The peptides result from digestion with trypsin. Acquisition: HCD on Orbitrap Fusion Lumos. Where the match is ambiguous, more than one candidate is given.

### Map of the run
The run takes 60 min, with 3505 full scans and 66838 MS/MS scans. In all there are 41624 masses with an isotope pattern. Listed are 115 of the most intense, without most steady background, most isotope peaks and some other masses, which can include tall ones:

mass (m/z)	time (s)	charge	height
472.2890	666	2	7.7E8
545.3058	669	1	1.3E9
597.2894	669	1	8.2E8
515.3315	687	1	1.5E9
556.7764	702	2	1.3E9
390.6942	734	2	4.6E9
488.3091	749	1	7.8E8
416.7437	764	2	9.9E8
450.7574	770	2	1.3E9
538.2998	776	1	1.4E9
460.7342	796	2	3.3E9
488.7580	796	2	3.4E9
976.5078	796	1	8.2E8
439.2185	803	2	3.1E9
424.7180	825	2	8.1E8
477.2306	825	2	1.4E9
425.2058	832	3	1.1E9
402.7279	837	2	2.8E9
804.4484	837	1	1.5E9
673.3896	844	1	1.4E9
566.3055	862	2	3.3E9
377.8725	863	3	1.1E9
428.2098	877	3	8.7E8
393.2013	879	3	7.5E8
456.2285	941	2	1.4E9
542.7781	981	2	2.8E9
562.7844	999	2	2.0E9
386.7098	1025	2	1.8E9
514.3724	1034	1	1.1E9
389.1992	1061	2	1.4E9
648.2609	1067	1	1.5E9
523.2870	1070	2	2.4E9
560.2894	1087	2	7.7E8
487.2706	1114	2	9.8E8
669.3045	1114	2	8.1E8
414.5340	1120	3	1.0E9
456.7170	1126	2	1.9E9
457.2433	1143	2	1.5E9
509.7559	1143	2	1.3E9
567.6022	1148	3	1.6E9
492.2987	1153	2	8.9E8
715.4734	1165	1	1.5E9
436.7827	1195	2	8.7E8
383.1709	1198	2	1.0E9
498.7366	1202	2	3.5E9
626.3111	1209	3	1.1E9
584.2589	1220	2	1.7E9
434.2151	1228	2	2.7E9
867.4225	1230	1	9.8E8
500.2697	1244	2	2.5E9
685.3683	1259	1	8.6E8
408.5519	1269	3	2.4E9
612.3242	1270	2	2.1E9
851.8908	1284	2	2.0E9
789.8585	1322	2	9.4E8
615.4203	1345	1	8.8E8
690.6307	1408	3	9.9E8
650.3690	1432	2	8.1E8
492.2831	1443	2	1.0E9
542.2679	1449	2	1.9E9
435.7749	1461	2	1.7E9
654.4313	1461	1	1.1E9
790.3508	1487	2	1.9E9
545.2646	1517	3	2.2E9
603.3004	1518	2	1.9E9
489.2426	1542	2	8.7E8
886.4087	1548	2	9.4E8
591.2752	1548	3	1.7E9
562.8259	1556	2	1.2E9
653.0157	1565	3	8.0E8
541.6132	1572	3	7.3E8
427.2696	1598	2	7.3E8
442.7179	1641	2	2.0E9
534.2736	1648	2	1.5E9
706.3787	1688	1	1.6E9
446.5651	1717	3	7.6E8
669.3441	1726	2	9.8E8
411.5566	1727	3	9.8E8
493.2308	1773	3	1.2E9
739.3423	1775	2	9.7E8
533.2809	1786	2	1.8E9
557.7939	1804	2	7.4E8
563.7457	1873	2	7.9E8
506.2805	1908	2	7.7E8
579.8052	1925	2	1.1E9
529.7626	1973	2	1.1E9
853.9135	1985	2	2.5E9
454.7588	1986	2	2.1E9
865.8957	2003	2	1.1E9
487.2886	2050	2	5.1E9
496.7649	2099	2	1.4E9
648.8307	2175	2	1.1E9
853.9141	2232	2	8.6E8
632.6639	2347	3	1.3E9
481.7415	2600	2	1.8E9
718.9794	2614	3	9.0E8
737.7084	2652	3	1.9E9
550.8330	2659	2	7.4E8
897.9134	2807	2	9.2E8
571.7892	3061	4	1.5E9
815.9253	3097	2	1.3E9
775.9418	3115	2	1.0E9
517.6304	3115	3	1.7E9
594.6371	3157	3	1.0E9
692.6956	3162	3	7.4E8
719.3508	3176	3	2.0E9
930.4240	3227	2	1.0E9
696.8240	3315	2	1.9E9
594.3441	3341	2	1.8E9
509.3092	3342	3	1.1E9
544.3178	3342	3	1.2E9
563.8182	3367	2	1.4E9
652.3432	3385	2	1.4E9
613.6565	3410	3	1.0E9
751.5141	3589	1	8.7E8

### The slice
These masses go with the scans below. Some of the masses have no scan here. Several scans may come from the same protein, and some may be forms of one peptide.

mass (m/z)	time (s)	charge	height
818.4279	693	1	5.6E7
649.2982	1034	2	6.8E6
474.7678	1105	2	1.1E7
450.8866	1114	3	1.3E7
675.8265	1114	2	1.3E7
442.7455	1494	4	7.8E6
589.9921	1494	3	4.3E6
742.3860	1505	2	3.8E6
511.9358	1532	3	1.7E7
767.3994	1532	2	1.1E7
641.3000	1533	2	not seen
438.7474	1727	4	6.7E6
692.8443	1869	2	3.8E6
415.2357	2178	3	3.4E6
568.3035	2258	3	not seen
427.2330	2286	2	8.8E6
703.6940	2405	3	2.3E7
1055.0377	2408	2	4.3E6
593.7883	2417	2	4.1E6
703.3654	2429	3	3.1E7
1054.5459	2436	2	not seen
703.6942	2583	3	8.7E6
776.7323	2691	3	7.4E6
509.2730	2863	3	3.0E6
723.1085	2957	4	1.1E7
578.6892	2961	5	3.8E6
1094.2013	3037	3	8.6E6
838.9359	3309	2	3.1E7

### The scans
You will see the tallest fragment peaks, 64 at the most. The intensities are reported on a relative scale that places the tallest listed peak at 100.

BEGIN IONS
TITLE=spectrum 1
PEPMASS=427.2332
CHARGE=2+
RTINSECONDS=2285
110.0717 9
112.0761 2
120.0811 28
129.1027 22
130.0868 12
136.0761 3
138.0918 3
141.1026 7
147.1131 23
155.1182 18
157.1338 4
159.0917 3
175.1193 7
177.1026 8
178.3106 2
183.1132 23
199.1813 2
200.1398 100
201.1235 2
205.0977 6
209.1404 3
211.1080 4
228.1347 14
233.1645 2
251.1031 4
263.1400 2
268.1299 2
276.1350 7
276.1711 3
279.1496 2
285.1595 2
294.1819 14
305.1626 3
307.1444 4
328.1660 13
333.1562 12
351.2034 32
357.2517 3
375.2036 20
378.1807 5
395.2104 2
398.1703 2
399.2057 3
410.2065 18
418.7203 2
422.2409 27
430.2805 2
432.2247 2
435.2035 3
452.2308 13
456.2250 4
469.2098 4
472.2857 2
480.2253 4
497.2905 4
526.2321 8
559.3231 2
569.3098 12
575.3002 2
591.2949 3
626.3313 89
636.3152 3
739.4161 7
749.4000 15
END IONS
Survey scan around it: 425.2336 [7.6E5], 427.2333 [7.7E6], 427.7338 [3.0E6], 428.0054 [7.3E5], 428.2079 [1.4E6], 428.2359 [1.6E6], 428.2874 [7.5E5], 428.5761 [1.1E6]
Ion assignments: y1+ (147.11), y2+ (294.18), y3+ (351.20), y4+ (422.24), y5+ (569.31), y6+ (626.33), y7+ (739.42), b2+ (228.13), b3+ (285.16), b4+ (432.22), y1-H2O+ (129.10), y1-NH3+ (130.09), y2-H2O+ (276.17), b2-NH3+ (211.11), b3-NH3+ (268.13), a2+ (200.14), p-NH3++ (418.72), internal GF-CO (177.10), internal GF (205.10), internal GFA (276.14), internal GFAG (333.16), imm(F) (120.08)
Call: NLGFAGFK (prob. 99%)

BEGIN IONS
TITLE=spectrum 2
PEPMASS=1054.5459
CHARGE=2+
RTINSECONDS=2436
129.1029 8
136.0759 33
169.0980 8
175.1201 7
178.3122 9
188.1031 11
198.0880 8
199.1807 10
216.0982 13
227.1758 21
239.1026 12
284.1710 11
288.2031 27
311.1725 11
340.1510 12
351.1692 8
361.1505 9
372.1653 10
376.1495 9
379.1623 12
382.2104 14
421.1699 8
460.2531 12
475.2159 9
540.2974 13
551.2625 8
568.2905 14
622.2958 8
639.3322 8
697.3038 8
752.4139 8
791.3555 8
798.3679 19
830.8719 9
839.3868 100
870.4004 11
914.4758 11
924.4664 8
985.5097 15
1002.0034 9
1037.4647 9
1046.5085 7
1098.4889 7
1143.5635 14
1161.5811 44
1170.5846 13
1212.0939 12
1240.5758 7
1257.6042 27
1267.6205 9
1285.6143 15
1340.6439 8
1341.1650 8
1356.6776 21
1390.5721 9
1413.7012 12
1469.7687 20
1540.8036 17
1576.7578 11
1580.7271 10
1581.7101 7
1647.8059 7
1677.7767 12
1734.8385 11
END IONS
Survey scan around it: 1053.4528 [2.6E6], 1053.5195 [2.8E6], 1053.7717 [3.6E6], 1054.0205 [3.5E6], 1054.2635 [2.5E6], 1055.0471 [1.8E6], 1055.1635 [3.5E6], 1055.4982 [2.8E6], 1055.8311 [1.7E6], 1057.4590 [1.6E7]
Ion assignments: y2+ (284.17), y11+ (1143.56), y12+ (1257.60), y13+ (1356.68), y14+ (1469.77), y15+ (1540.80), b2+ (169.10), b4+ (382.21), b5+ (568.29), b6+ (639.33), b7+ (752.41), y1-H2O+ (129.10), y12-NH3+ (1240.58), b5-NH3+ (551.26), b6-NH3+ (622.30), a5+ (540.30), internal PVN (311.17), internal NWA (372.17)
Call: APVNWALVNGETETGATLHK (prob. 90%)

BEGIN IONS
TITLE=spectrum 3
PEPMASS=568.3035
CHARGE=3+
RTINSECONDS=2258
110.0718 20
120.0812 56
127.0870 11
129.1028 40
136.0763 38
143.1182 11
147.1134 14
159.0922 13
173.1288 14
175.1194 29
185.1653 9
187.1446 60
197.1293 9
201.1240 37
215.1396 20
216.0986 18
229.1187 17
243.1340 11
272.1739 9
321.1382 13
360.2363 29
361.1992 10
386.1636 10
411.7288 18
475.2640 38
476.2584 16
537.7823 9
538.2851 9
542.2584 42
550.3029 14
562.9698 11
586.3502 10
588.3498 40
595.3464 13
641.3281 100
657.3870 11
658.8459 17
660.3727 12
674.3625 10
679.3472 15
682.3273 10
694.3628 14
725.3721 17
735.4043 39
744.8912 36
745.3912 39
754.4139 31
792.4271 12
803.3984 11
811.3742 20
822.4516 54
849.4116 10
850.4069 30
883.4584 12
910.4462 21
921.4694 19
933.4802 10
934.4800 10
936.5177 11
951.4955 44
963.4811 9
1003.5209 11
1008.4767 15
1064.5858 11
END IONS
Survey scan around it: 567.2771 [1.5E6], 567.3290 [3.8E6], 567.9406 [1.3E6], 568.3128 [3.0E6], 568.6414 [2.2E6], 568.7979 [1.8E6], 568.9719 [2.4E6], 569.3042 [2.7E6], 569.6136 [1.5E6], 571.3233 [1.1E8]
Ion assignments: y1+ (175.12), y5+ (674.36), y6+ (803.40), y8+ (1003.52), y9++ (537.78), y11++ (658.85), y12++ (694.36), y13++ (744.89), b2+ (215.14), y14-H2O++ (792.43), b2-H2O+ (197.13), a2+ (187.14), y9++ M+1 (538.29), y13++ M+1 (745.39)
Call: TLTALEASLEKDQQR (prob. 99%)

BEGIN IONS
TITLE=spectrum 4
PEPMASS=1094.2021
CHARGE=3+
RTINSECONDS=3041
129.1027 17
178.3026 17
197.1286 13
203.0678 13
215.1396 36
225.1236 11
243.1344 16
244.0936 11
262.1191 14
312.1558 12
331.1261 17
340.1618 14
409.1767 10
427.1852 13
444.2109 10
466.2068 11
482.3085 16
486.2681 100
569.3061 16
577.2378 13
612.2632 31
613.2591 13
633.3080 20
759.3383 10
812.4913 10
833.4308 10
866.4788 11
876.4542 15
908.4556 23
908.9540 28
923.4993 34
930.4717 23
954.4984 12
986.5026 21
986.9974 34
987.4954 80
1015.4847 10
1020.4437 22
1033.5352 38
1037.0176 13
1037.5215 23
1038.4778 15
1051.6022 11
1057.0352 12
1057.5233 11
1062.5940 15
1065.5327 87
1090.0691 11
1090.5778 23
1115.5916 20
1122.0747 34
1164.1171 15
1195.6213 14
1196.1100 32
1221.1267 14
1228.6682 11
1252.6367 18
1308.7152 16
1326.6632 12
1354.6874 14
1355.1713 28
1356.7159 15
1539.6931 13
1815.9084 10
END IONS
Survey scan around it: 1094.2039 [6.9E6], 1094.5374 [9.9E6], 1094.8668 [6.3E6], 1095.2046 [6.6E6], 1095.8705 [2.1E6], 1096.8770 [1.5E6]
Ion assignments: y5+ (486.27), y6+ (633.31), y8+ (833.43), y9+ (930.47), y10+ (987.50), y11+ (1115.59), y12+ (1228.67), y14+ (1356.72), y19+ (1815.91), y19++ (908.46), y21++ (986.50), y22++ (1037.02), y23++ (1065.53), y24++ (1122.07), y25++ (1195.62), y26++ (1252.64), y28++ (1354.69), b2+ (243.13), y1-H2O+ (129.10), y6-CH4SO+ (569.31), y9-CH4SO+ (866.48), y10-CH4SO+ (923.50), y19-CH4SO++ (876.45), y21-CH4SO++ (954.50), y23-CH4SO++ (1033.54), y23-NH3++ (1057.04), y24-CH4SO++ (1090.07), b2-H2O+ (225.12), b3-H2O+ (312.16), b4-H2O+ (427.19), b6-H2O+ (612.26), b7-H2O+ (759.34), b9-H2O+ (1020.44), a2+ (215.14), internal SD (203.07), internal DQ (244.09), internal FN (262.12), internal SDQ (331.13), internal PGGQ (340.16), internal LSDQ (444.21), internal GFNF (466.21), y19++ M+1 (908.95), y21++ M+1 (987.00), y22++ M+1 (1037.52), y24-CH4SO++ M+1 (1090.58)
Call: ELSDQGFNFIGTGVSGGEEGALKGPSIM(ox)PGGQK (prob. 99%)

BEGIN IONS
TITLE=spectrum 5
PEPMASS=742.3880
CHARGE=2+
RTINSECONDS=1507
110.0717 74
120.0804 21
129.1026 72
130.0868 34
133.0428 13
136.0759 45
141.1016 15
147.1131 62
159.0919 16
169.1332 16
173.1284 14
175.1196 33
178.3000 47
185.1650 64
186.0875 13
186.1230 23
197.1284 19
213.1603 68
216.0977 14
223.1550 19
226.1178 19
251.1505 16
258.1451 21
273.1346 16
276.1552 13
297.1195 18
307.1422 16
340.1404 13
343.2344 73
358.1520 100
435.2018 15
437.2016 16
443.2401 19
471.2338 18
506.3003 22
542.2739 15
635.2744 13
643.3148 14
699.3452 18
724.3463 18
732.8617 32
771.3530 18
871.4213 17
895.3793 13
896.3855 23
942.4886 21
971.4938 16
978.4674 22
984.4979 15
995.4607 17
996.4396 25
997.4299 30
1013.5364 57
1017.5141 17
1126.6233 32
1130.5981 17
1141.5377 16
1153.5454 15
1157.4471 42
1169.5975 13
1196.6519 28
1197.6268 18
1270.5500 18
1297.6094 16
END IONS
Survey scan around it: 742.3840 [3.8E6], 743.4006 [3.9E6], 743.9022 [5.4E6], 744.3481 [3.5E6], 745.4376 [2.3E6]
Ion assignments: y1+ (147.11), y3+ (343.23), y4+ (506.30), y8+ (942.49), y9+ (1013.54), y10+ (1126.62), b3+ (358.15), b4+ (471.23), b5+ (542.27), b6+ (643.31), b9+ (978.47), b10+ (1141.54), y1-H2O+ (129.10), y1-NH3+ (130.09), b3-H2O+ (340.14), a4+ (443.24), internal ATTY (437.20), imm(H) (110.07), imm(Y) (136.08)
Call: YGHIATTYAYPVK (prob. 99%)

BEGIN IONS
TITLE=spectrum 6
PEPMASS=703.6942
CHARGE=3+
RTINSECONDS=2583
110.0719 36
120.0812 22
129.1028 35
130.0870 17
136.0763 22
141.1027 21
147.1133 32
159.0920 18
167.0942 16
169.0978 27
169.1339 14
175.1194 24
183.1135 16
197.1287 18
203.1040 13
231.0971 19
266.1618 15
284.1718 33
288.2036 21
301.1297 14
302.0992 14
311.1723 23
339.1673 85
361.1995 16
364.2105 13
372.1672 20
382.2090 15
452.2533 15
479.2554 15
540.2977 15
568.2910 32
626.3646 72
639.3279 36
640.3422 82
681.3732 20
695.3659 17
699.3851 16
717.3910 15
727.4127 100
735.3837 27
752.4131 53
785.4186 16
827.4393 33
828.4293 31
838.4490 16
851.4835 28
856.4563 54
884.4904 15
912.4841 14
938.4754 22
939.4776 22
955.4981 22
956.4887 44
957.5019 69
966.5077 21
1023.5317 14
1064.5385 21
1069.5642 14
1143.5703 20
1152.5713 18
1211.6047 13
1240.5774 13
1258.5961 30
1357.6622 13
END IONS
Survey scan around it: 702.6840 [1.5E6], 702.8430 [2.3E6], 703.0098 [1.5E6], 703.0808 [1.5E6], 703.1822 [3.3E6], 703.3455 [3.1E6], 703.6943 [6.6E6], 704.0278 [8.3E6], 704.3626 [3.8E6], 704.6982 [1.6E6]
Relative to scan 2, the neutral mass is about 0.98 Da heavier. Recurring here: scan 2's b2+, b4+, b5+, b6+, b7+, y2+ and y11+. Moved by the same mass: scan 2's y12+ to 1258.60, y13+ to 1357.66.
Ion assignments: y1+ (147.11), y2+ (284.17), y6+ (626.36), y7+ (727.41), y7++ (364.21), y8+ (856.46), y9+ (957.50), y9++ (479.26), y11+ (1143.57), y12+ (1258.60), y13+ (1357.66), b2+ (169.10), b4+ (382.21), b5+ (568.29), b6+ (639.33), b7+ (752.41), b8+ (851.48), b9+ (966.51), b10+ (1023.53), b11+ (1152.57), y1-H2O+ (129.10), y1-NH3+ (130.09), y2-H2O+ (266.16), y8-H2O+ (838.45), y12-H2O+ (1240.58), b7-NH3+ (735.38), a2+ (141.10), a5+ (540.30), internal PV-CO (169.13), internal PV (197.13), internal ET-CO (203.10), internal ET (231.10), internal NW (301.13), internal N(deam)GE (302.10), internal PVN (311.17), internal NWA (372.17), internal PVNWAL (681.37), imm(H) (110.07), imm(W) (159.09)
Call: APVNWALVN(deam)GETETGATLHK (prob. 98%)

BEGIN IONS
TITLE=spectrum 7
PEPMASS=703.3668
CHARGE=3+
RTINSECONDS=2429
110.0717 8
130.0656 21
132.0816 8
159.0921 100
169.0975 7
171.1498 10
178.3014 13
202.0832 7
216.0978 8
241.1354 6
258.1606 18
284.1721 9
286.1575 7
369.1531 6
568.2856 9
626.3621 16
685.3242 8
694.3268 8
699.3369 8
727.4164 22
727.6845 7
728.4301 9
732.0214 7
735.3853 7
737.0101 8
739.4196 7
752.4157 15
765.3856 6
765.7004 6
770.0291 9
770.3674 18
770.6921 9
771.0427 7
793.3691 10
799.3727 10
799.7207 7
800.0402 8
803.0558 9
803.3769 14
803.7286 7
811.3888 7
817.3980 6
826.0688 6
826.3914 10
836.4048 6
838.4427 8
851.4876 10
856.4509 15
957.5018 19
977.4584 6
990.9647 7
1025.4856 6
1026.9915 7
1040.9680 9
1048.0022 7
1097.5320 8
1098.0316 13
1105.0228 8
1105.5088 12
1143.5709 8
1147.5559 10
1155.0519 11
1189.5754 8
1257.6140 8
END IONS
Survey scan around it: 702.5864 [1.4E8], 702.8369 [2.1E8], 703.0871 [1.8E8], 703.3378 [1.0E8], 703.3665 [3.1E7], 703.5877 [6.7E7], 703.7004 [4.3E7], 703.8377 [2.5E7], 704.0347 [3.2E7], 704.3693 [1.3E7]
The same neutral mass as scan 2, at another charge and at about the same time. The peaks in common include that scan's b2+, b5+, b7+, y2+, y11+ and y12+.
Ion assignments: y2+ (284.17), y6+ (626.36), y7+ (727.42), y8+ (856.45), y9+ (957.50), y11+ (1143.57), y12+ (1257.61), y14++ (735.39), b2+ (169.10), b5+ (568.29), b7+ (752.42), b8+ (851.49), y8-H2O+ (838.44), imm(H) (110.07), imm(W) (159.09)
Call: APVNWALVNGETETGATLHK (prob. 99%)

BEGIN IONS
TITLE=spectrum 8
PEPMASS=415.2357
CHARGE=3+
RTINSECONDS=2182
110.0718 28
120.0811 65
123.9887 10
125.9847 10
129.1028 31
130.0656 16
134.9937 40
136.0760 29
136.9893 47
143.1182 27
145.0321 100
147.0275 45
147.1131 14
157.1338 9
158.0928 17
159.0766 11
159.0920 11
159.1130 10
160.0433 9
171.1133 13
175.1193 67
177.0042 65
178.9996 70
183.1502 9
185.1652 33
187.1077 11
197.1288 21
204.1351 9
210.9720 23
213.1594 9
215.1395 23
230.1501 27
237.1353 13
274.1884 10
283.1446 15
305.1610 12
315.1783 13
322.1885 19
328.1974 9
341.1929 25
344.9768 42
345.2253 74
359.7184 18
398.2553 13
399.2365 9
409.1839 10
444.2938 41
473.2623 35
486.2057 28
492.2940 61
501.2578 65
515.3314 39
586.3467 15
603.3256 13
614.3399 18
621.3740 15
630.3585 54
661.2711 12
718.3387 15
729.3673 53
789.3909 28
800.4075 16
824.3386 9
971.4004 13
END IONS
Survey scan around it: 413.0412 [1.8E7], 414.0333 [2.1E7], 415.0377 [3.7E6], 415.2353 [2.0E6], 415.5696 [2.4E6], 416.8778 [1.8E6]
Ion assignments: y1+ (175.12), y2+ (274.19), y3+ (345.23), y4+ (444.29), y5+ (515.33), y6+ (630.36), b3+ (315.18), b3++ (158.09), b4+ (501.26), b5+ (614.34), b6+ (729.37), b7+ (800.41), y3-NH3+ (328.20), a4+ (473.26), a5+ (586.35), imm(W) (159.09)
Call: RTGWLDAVAVR (prob. 99%)

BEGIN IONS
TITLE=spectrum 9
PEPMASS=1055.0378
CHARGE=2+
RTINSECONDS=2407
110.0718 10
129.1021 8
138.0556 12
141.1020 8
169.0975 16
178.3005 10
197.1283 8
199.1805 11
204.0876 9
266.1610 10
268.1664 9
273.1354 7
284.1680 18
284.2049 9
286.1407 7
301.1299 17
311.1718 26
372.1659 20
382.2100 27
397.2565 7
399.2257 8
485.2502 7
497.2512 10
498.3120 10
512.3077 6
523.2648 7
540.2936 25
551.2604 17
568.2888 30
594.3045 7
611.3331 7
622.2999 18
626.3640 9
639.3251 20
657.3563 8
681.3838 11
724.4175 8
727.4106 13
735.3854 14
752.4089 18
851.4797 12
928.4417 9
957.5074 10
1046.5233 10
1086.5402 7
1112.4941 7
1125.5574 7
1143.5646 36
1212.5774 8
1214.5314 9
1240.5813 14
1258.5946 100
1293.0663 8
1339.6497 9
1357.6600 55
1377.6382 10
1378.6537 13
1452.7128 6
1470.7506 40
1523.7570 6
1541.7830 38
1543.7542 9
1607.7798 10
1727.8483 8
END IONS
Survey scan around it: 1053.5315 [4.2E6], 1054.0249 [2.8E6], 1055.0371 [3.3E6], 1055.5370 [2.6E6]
The same neutral mass as scan 6, at another charge, but 3 min earlier. Recurring here: that scan's b7+, b8+, y6+, y7+, y9+, y11+, y12+ and y13+.
Ion assignments: y3+ (397.26), y6+ (626.36), y7+ (727.41), y9+ (957.51), y10+ (1086.54), y11+ (1143.56), y12+ (1258.59), y13+ (1357.66), y14+ (1470.75), y15+ (1541.78), y16+ (1727.85), b2+ (169.10), b3+ (268.17), b4+ (382.21), b5+ (568.29), b6+ (639.33), b7+ (752.41), b8+ (851.48), y1-H2O+ (129.10), y2-H2O+ (266.16), y11-H2O+ (1125.56), y12-H2O+ (1240.58), y13-H2O+ (1339.65), b5-NH3+ (551.26), b6-NH3+ (622.30), b7-NH3+ (735.39), a2+ (141.10), a5+ (540.29), a6+ (611.33), a7+ (724.42), p-NH3++ (1046.52), internal PV (197.13), internal NW-CO (273.14), internal NW (301.13), internal PVN (311.17), internal NWA (372.17), internal ALVN(deam) (399.23), internal NWAL (485.25), internal PVNW (497.25), imm(H) (110.07)
Call: APVNWALVN(deam)GETETGATLHK (prob. 99%)

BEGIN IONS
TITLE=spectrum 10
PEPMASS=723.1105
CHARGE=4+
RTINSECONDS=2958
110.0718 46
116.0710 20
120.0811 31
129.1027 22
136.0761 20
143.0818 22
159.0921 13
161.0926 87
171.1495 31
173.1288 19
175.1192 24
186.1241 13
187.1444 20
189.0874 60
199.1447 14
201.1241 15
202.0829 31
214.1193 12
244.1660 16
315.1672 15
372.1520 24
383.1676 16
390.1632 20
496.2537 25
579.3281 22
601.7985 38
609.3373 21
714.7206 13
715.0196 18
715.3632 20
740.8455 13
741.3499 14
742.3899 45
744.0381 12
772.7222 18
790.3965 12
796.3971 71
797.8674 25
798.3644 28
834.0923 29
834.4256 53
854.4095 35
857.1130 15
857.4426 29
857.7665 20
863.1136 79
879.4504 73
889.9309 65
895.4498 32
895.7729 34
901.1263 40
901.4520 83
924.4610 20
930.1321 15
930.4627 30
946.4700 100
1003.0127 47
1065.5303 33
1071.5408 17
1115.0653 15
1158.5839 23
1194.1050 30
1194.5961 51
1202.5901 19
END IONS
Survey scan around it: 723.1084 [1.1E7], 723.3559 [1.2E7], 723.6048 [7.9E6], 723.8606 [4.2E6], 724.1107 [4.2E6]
Ion assignments: y1+ (175.12), y5+ (579.33), y6+ (742.39), y7+ (879.45), y8+ (1065.53), y9+ (1202.59), y9++ (601.80), y11++ (740.85), y12++ (797.87), y13++ (854.41), y14++ (889.93), y15++ (946.47), y16++ (1003.01), y17++ (1071.54), y18++ (1115.07), y19++ (1158.58), y19+++ (772.72), y20++ (1194.11), y20+++ (796.40), y21+++ (834.09), y22+++ (863.11), y23+++ (901.13), y24+++ (930.13), b2+ (189.09), b4+ (390.16), b4-H2O+ (372.15), a2+ (161.09), internal SI-CO (173.13), internal SI (201.12), internal SN (202.08), internal NSI (315.17), internal ASSH (383.17), imm(H) (110.07), imm(F) (120.08), imm(Y) (136.08), imm(W) (159.09), y11++ M+1 (741.35), y12++ M+1 (798.36), y21+++ M+1 (834.43), y24+++ M+1 (930.46)
Call: TSNSIASSHILALNYDHWHYSFVAR (prob. 99%)

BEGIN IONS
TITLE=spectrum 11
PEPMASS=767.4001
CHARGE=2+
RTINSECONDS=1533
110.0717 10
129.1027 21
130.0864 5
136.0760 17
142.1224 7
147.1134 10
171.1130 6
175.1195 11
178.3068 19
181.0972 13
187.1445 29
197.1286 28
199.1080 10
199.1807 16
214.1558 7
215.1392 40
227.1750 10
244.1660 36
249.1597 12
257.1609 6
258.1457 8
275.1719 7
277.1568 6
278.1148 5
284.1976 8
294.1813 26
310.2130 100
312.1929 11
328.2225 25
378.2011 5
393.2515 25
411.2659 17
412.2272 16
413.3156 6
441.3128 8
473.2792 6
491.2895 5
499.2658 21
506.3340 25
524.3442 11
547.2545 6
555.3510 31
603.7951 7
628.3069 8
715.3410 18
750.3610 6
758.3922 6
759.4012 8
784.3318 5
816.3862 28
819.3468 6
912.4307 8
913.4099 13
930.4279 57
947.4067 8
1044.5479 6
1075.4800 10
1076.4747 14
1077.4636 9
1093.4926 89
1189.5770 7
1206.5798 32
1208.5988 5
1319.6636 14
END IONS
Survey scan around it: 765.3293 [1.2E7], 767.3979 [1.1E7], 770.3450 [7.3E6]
Ion assignments: y1+ (147.11), y2+ (275.17), y3+ (412.23), y4+ (499.27), y5+ (628.31), y6+ (715.34), y7+ (816.39), y8+ (930.43), y9+ (1093.49), y9++ (547.25), y10+ (1206.58), y10++ (603.80), y11+ (1319.66), b2+ (215.14), b3+ (328.22), b4+ (441.31), y1-H2O+ (129.10), y1-NH3+ (130.09), y2-H2O+ (257.16), y2-NH3+ (258.15), y8-H2O+ (912.43), y8-NH3+ (913.41), y9-H2O+ (1075.48), y9-NH3+ (1076.47), b2-H2O+ (197.13), b3-H2O+ (310.21), a2+ (187.14), a4+ (413.32), p-H2O++ (758.39), internal LL-CO (199.18), internal LL (227.18), internal LY-CO (249.16), internal LY (277.16), internal YN (278.11), internal TLLY (491.29), imm(H) (110.07), imm(Y) (136.08)
Call: LTLLYNTSESHQK (prob. 99%)

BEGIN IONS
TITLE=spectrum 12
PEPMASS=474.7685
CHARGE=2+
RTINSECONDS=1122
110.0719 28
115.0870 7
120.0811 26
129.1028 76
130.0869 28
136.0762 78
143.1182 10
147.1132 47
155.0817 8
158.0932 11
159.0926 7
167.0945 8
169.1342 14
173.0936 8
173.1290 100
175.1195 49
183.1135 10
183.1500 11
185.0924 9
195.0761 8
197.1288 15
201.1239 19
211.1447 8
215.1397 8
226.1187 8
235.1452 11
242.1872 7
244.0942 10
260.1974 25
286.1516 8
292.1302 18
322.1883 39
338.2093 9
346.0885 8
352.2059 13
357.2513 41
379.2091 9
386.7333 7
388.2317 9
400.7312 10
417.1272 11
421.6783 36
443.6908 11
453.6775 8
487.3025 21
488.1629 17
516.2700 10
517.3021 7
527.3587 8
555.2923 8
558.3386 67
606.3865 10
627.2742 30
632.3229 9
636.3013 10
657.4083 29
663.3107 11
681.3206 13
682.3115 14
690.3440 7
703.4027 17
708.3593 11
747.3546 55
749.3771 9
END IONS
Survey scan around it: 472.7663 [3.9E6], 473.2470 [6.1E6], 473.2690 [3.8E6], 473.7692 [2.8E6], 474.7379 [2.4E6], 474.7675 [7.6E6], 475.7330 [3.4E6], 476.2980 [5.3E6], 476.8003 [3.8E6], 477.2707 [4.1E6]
Ion assignments: y1+ (175.12), y3+ (388.23), y4+ (487.30), y5+ (558.34), y6+ (657.41), b3+ (292.13), y1-NH3+ (158.09), imm(Y) (136.08)
Call: GAYVAVVNR (prob. 99%)

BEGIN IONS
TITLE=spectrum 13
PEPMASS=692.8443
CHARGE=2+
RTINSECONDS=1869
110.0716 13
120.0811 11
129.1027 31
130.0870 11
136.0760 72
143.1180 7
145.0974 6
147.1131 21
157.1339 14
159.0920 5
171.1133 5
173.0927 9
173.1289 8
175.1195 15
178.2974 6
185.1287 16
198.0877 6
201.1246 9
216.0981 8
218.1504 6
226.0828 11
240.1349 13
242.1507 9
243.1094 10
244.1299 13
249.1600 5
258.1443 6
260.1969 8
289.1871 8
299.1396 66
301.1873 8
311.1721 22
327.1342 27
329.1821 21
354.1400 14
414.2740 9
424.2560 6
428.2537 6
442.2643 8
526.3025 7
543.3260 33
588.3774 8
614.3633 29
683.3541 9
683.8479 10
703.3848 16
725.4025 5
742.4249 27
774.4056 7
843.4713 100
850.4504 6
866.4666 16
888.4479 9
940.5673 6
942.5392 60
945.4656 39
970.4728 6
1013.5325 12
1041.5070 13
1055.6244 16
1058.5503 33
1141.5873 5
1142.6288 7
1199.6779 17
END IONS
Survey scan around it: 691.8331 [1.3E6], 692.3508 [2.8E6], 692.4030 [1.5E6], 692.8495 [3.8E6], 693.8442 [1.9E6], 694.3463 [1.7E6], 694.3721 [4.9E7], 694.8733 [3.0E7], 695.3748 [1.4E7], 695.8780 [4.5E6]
Ion assignments: y1+ (147.11), y2+ (218.15), y3+ (289.19), y7+ (774.41), y8+ (888.45), y9+ (945.47), y10+ (1058.55), b2+ (327.13), y1-H2O+ (129.10), y1-NH3+ (130.09), y2-NH3+ (201.12), a2+ (299.14), internal GNA (243.11), imm(Y) (136.08)
Call: YYLGNAD(cam)EIAAK (prob. 45%) / YYLGNADE(cam)IAAK (prob. 25%)

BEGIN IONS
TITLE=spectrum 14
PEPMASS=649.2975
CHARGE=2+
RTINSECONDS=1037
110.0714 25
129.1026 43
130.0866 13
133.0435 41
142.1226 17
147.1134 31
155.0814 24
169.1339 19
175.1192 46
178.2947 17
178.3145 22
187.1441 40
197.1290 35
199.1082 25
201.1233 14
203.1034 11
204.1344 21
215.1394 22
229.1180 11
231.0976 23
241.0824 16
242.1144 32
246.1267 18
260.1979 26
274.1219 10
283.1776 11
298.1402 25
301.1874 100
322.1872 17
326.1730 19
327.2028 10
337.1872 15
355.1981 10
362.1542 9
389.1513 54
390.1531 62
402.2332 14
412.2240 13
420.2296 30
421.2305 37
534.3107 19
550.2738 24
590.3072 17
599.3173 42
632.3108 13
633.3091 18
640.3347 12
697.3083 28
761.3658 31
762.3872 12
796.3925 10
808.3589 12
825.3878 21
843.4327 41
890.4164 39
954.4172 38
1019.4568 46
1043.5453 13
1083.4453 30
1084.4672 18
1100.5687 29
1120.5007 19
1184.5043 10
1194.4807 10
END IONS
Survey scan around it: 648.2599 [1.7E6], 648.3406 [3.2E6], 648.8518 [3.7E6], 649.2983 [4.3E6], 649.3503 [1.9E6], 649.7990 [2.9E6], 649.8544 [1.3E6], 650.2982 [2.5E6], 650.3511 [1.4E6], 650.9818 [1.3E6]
Ion assignments: no ion series assigned
Call: unknown

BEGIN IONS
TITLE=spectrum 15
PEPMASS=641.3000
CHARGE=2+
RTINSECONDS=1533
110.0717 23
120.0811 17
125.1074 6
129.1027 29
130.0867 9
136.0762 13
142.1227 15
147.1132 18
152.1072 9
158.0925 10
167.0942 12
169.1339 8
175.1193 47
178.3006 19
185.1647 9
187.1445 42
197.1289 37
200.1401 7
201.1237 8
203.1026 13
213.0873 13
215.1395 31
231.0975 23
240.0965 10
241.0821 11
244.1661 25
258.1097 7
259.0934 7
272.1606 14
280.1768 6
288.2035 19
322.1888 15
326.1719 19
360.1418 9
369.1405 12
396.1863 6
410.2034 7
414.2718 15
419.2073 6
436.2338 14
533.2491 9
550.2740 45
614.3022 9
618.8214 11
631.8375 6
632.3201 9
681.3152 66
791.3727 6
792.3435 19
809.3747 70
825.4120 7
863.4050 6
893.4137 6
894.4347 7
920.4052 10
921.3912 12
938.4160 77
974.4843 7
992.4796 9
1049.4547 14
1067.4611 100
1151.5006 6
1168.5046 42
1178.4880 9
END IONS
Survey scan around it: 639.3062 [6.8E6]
Ion assignments: no ion series assigned
Call: unknown

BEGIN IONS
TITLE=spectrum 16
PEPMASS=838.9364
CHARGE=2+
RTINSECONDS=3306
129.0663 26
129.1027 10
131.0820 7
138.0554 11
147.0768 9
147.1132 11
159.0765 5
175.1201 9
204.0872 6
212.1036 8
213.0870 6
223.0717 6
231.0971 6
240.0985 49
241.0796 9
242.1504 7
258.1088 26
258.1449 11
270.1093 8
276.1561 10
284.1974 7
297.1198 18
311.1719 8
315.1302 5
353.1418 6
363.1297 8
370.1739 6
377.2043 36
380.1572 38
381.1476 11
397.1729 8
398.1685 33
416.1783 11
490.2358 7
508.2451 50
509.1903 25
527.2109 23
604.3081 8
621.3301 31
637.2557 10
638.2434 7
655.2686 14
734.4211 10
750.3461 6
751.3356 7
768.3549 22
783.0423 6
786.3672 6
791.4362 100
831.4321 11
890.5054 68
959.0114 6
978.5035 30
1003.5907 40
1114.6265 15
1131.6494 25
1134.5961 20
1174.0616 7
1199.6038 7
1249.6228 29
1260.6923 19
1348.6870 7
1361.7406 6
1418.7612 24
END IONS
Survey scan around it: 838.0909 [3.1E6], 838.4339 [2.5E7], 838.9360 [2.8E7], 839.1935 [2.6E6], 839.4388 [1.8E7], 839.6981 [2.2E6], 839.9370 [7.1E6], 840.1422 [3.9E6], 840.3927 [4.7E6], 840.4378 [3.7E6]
Ion assignments: y1+ (175.12), y5+ (604.31), y7+ (831.43), y8+ (978.50), y10+ (1134.60), y11+ (1249.62), y12+ (1348.69), b2+ (129.07), b3+ (242.15), b4-H2O+ (311.17)
Call: AGLSVDGVFNLTNVDR (prob. 90%)

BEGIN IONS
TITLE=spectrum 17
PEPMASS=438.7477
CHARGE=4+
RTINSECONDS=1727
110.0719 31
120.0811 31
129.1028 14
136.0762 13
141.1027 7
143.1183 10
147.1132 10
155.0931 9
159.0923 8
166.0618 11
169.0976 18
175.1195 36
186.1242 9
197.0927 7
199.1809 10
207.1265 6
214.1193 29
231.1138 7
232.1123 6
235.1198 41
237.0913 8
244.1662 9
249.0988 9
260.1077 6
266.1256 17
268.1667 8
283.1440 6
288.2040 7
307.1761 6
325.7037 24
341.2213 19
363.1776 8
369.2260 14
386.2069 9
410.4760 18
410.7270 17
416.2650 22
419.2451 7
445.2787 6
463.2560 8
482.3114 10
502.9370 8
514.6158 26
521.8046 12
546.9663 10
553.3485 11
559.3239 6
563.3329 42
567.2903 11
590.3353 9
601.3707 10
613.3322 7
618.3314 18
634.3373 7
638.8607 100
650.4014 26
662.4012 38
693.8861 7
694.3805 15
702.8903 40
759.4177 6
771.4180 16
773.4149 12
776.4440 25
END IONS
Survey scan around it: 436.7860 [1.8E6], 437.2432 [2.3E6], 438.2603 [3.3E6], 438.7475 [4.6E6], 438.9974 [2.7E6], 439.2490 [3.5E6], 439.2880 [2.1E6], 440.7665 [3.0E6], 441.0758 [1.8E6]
Ion assignments: y1+ (175.12), y2+ (288.20), y3+ (419.25), y6+ (773.41), y8++ (521.80), y9++ (590.34), y10++ (638.86), y11++ (702.89), y12++ (771.42), y12+++ (514.62), y13+++ (546.97), y13++++ (410.48), y11-NH3++ (694.38), internal PHQ (363.18), imm(H) (110.07), imm(W) (159.09), y13++++ M+1 (410.73)
Call: LPHQPHLRPAWMIR (prob. 99%)

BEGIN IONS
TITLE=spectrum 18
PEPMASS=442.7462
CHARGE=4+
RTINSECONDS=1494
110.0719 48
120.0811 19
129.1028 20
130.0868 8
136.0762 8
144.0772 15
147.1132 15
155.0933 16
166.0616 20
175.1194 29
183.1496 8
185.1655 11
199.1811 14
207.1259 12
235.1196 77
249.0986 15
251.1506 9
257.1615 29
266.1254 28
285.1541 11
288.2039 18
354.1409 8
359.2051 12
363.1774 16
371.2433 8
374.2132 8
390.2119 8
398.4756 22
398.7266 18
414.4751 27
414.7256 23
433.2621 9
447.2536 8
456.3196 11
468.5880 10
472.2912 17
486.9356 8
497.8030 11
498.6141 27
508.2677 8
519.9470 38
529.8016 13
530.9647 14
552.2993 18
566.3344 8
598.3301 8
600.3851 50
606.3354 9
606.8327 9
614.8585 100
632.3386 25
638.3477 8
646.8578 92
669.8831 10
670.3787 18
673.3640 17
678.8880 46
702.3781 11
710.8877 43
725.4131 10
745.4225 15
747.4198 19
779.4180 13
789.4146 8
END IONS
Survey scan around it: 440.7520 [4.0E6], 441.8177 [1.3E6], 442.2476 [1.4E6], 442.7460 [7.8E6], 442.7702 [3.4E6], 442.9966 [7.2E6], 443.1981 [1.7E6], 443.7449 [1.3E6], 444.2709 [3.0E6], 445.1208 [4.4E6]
Against scan 17, this peptide measures about 15.99 Da heavier. Recurring here: that scan's y1+ and y2+. Shifted by that mass, divided by the ion's charge: scan 17's y6+ to 789.41, y8++ to 529.80, y9++ to 598.33, y10++ to 646.86, y11++ to 710.89.
Ion assignments: y1+ (175.12), y2+ (288.20), y6+ (789.41), y8++ (529.80), y9++ (598.33), y10++ (646.86), y11++ (710.89), y12++ (779.42), y12+++ (519.95), y12++++ (390.21), y13+++ (552.30), y13++++ (414.48), y3-CH4SO+ (371.24), y6-CH4SO+ (725.41), y8-CH4SO++ (497.80), y9-CH4SO++ (566.33), y10-CH4SO++ (614.86), y10-NH3++ (638.35), y11-CH4SO++ (678.89), y11-NH3++ (702.38), y12-CH4SO++ (747.42), a2+ (183.15), internal PHQ (363.18), imm(H) (110.07), y13++++ M+1 (414.73)
Call: LPHQPHLRPAWM(ox)IR (prob. 99%)

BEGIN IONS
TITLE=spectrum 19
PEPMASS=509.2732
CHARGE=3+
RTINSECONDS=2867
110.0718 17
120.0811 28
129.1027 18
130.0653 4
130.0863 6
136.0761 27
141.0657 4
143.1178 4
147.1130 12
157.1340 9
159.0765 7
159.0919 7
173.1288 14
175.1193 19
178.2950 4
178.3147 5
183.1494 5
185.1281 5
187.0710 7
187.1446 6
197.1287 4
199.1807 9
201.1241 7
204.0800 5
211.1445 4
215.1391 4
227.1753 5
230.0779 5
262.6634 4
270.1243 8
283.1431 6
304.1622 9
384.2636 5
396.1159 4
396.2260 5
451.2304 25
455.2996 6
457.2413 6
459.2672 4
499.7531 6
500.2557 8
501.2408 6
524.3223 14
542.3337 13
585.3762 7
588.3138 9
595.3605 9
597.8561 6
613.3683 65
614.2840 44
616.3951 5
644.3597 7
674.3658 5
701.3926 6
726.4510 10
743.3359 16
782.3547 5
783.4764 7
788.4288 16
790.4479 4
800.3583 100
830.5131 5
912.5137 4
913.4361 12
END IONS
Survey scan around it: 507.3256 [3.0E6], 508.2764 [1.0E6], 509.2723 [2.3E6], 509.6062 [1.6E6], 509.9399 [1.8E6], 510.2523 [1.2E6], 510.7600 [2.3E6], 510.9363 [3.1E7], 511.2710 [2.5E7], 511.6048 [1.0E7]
Ion assignments: y1+ (175.12), y2+ (304.16), y3+ (451.23), y5+ (743.34), y6+ (800.36), y7+ (913.44), b4+ (384.26), b5+ (455.30), b6+ (542.33), b7+ (613.37), b8+ (726.45), b9+ (783.48), b10+ (912.51), y6-H2O+ (782.35), b6-H2O+ (524.32), b6-H2O++ (262.66), b7-H2O+ (595.36), a7+ (585.38), internal AS-H2O (141.07), internal AL-CO (157.13), internal AS (159.08), internal AL (185.13), internal GE (187.07), imm(F) (120.08), imm(Y) (136.08)
Call: KAALASALGEYFER (prob. 99%)

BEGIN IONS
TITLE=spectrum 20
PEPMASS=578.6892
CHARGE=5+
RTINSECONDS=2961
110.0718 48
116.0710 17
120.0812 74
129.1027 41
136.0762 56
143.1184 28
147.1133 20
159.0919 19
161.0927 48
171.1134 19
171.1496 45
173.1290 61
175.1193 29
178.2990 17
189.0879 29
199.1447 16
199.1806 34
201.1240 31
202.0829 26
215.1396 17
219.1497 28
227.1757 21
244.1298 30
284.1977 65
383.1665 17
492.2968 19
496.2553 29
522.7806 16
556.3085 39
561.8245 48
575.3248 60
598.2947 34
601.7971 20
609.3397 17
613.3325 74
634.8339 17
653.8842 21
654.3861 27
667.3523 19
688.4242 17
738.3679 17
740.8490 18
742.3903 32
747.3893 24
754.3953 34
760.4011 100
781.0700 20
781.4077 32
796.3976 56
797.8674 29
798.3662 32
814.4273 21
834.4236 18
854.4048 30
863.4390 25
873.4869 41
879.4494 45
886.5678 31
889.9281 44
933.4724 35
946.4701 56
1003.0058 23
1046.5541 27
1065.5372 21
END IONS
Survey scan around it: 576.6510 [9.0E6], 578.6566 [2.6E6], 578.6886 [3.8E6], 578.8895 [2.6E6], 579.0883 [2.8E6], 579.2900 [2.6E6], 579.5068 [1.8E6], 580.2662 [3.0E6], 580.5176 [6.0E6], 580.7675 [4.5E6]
Same neutral mass as scan 10, in a different charge state and at about the same time. Shared peaks include scan 10's y9++, y11++, y12++, y13++, y14++, y15++, y16++ and y20+++.
Ion assignments: y1+ (175.12), y4+ (492.30), y6+ (742.39), y7+ (879.45), y8+ (1065.54), y9++ (601.80), y11++ (740.85), y12++ (797.87), y13++ (854.40), y14++ (889.93), y15++ (946.47), y16++ (1003.01), y20+++ (796.40), b2+ (189.09), a2+ (161.09), internal ASSH (383.17), imm(H) (110.07), imm(F) (120.08), imm(Y) (136.08), imm(W) (159.09), y12++ M+1 (798.37)
Call: TSNSIASSHILALNYDHWHYSFVAR (prob. 99%)

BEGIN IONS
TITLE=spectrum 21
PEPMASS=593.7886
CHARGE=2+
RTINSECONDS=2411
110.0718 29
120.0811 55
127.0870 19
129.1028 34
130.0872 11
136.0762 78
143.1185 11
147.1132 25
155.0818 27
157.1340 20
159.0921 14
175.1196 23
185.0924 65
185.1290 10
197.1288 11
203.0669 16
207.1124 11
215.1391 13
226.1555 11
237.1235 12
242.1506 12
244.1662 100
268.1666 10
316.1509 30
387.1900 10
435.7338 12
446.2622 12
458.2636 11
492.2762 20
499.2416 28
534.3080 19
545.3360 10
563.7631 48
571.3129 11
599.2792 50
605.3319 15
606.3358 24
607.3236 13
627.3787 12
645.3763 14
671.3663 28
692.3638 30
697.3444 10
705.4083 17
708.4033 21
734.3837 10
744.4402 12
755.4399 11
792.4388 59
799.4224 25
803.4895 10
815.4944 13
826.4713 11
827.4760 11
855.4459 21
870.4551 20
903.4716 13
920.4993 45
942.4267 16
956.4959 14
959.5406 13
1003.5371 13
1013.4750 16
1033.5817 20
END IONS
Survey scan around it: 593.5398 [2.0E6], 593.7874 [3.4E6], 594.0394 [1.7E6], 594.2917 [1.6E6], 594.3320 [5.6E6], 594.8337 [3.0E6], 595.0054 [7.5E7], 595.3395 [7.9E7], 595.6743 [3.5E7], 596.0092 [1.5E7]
Ion assignments: y1+ (147.11), y4+ (446.26), y5+ (545.34), y6+ (708.40), y7+ (855.45), y8+ (956.50), y1-H2O+ (129.10), y1-NH3+ (130.09), a2+ (203.07), imm(F) (120.08), imm(Y) (136.08)
Call: DDTFYVGLEK (prob. 99%)

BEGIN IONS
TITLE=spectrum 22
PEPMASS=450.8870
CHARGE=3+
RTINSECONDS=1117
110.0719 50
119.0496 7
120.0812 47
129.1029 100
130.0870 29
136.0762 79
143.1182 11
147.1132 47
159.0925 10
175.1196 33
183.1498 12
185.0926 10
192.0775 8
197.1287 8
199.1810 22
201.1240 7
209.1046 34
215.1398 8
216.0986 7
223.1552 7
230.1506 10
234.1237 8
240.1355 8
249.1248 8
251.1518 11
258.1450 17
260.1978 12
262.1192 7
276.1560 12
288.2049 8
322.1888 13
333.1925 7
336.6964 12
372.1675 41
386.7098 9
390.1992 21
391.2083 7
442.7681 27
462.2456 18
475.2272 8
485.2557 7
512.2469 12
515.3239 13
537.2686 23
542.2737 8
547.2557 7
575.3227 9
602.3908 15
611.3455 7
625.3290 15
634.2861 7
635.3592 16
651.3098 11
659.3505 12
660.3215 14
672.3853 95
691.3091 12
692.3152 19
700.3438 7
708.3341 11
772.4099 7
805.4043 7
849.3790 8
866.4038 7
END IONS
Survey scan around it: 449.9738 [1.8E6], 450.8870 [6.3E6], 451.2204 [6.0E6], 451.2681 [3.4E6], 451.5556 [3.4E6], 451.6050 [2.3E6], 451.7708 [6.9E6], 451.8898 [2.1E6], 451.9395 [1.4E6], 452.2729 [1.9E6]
Ion assignments: y1+ (147.11), y2+ (276.16), y3+ (390.20), y4+ (537.27), y5+ (651.31), y6+ (708.33), y8+ (866.40), b3+ (372.17), b4+ (485.26), b5+ (542.27), b7+ (700.34), y1-H2O+ (129.10), y1-NH3+ (130.09), y2-H2O+ (258.15), y5-NH3+ (634.29), y6-NH3+ (691.31), y8-NH3+ (849.38), b4-H2O++ (234.12), internal GTG (216.10), internal AHI (322.19), imm(H) (110.07), imm(F) (120.08), imm(Y) (136.08)
Call: YAHIGTGNFNEK (prob. 99%)

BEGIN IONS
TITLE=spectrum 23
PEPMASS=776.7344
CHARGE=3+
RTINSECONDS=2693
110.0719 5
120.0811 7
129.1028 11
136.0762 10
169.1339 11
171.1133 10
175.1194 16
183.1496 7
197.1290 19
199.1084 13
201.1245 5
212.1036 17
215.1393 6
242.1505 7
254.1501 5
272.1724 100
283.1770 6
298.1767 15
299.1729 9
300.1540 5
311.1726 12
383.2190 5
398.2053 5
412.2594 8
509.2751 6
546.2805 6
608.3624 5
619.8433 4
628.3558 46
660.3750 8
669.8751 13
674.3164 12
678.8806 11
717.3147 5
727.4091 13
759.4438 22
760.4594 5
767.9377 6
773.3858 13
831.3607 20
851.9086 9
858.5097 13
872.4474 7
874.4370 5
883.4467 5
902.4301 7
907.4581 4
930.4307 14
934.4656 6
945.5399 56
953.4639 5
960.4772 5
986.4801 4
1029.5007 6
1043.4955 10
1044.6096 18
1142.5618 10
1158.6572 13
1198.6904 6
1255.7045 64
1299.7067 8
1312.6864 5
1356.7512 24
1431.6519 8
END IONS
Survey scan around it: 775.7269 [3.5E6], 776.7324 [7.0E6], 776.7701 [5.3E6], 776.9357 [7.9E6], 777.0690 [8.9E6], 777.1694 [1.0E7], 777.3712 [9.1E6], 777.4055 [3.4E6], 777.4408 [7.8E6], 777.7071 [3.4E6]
Ion assignments: y1+ (175.12), y2+ (272.17), y6+ (717.31), y7+ (831.36), y8+ (930.43), y9+ (1029.50), y15++ (851.91), y16++ (902.43), b2+ (171.11), b4+ (412.26), b12+ (1299.71), internal PGK (283.18), internal GLQ (299.17), internal PGKD (398.21), internal PGKDFE (674.32), imm(F) (120.08)
Call: LGLQLTPGKDFEVVNNESDPR (prob. 99%)

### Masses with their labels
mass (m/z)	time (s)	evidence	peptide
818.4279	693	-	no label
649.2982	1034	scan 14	no label
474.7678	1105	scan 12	GAYVAVVNR
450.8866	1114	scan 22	YAHIGTGNFNEK
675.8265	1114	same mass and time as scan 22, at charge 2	YAHIGTGNFNEK
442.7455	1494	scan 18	LPHQPHLRPAWM(ox)IR
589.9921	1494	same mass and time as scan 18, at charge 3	LPHQPHLRPAWM(ox)IR
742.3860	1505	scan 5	YGHIATTYAYPVK
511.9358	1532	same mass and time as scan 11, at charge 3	LTLLYNTSESHQK
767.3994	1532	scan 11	LTLLYNTSESHQK
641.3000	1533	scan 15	no label
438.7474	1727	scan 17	LPHQPHLRPAWMIR
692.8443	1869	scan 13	YYLGNAD(cam)EIAAK (only a guess)
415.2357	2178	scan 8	RTGWLDAVAVR
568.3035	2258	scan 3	TLTALEASLEKDQQR
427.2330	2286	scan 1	NLGFAGFK
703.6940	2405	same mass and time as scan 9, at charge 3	APVNWALVN(deam)GETETGATLHK
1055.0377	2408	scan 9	APVNWALVN(deam)GETETGATLHK
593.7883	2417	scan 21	DDTFYVGLEK
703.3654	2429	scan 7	APVNWALVNGETETGATLHK
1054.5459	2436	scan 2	APVNWALVNGETETGATLHK
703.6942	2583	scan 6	APVNWALVN(deam)GETETGATLHK
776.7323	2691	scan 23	LGLQLTPGKDFEVVNNESDPR
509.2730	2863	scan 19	KAALASALGEYFER
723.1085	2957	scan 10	TSNSIASSHILALNYDHWHYSFVAR
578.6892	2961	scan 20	TSNSIASSHILALNYDHWHYSFVAR
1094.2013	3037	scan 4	ELSDQGFNFIGTGVSGGEEGALKGPSIM(ox)PGGQK
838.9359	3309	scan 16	AGLSVDGVFNLTNVDR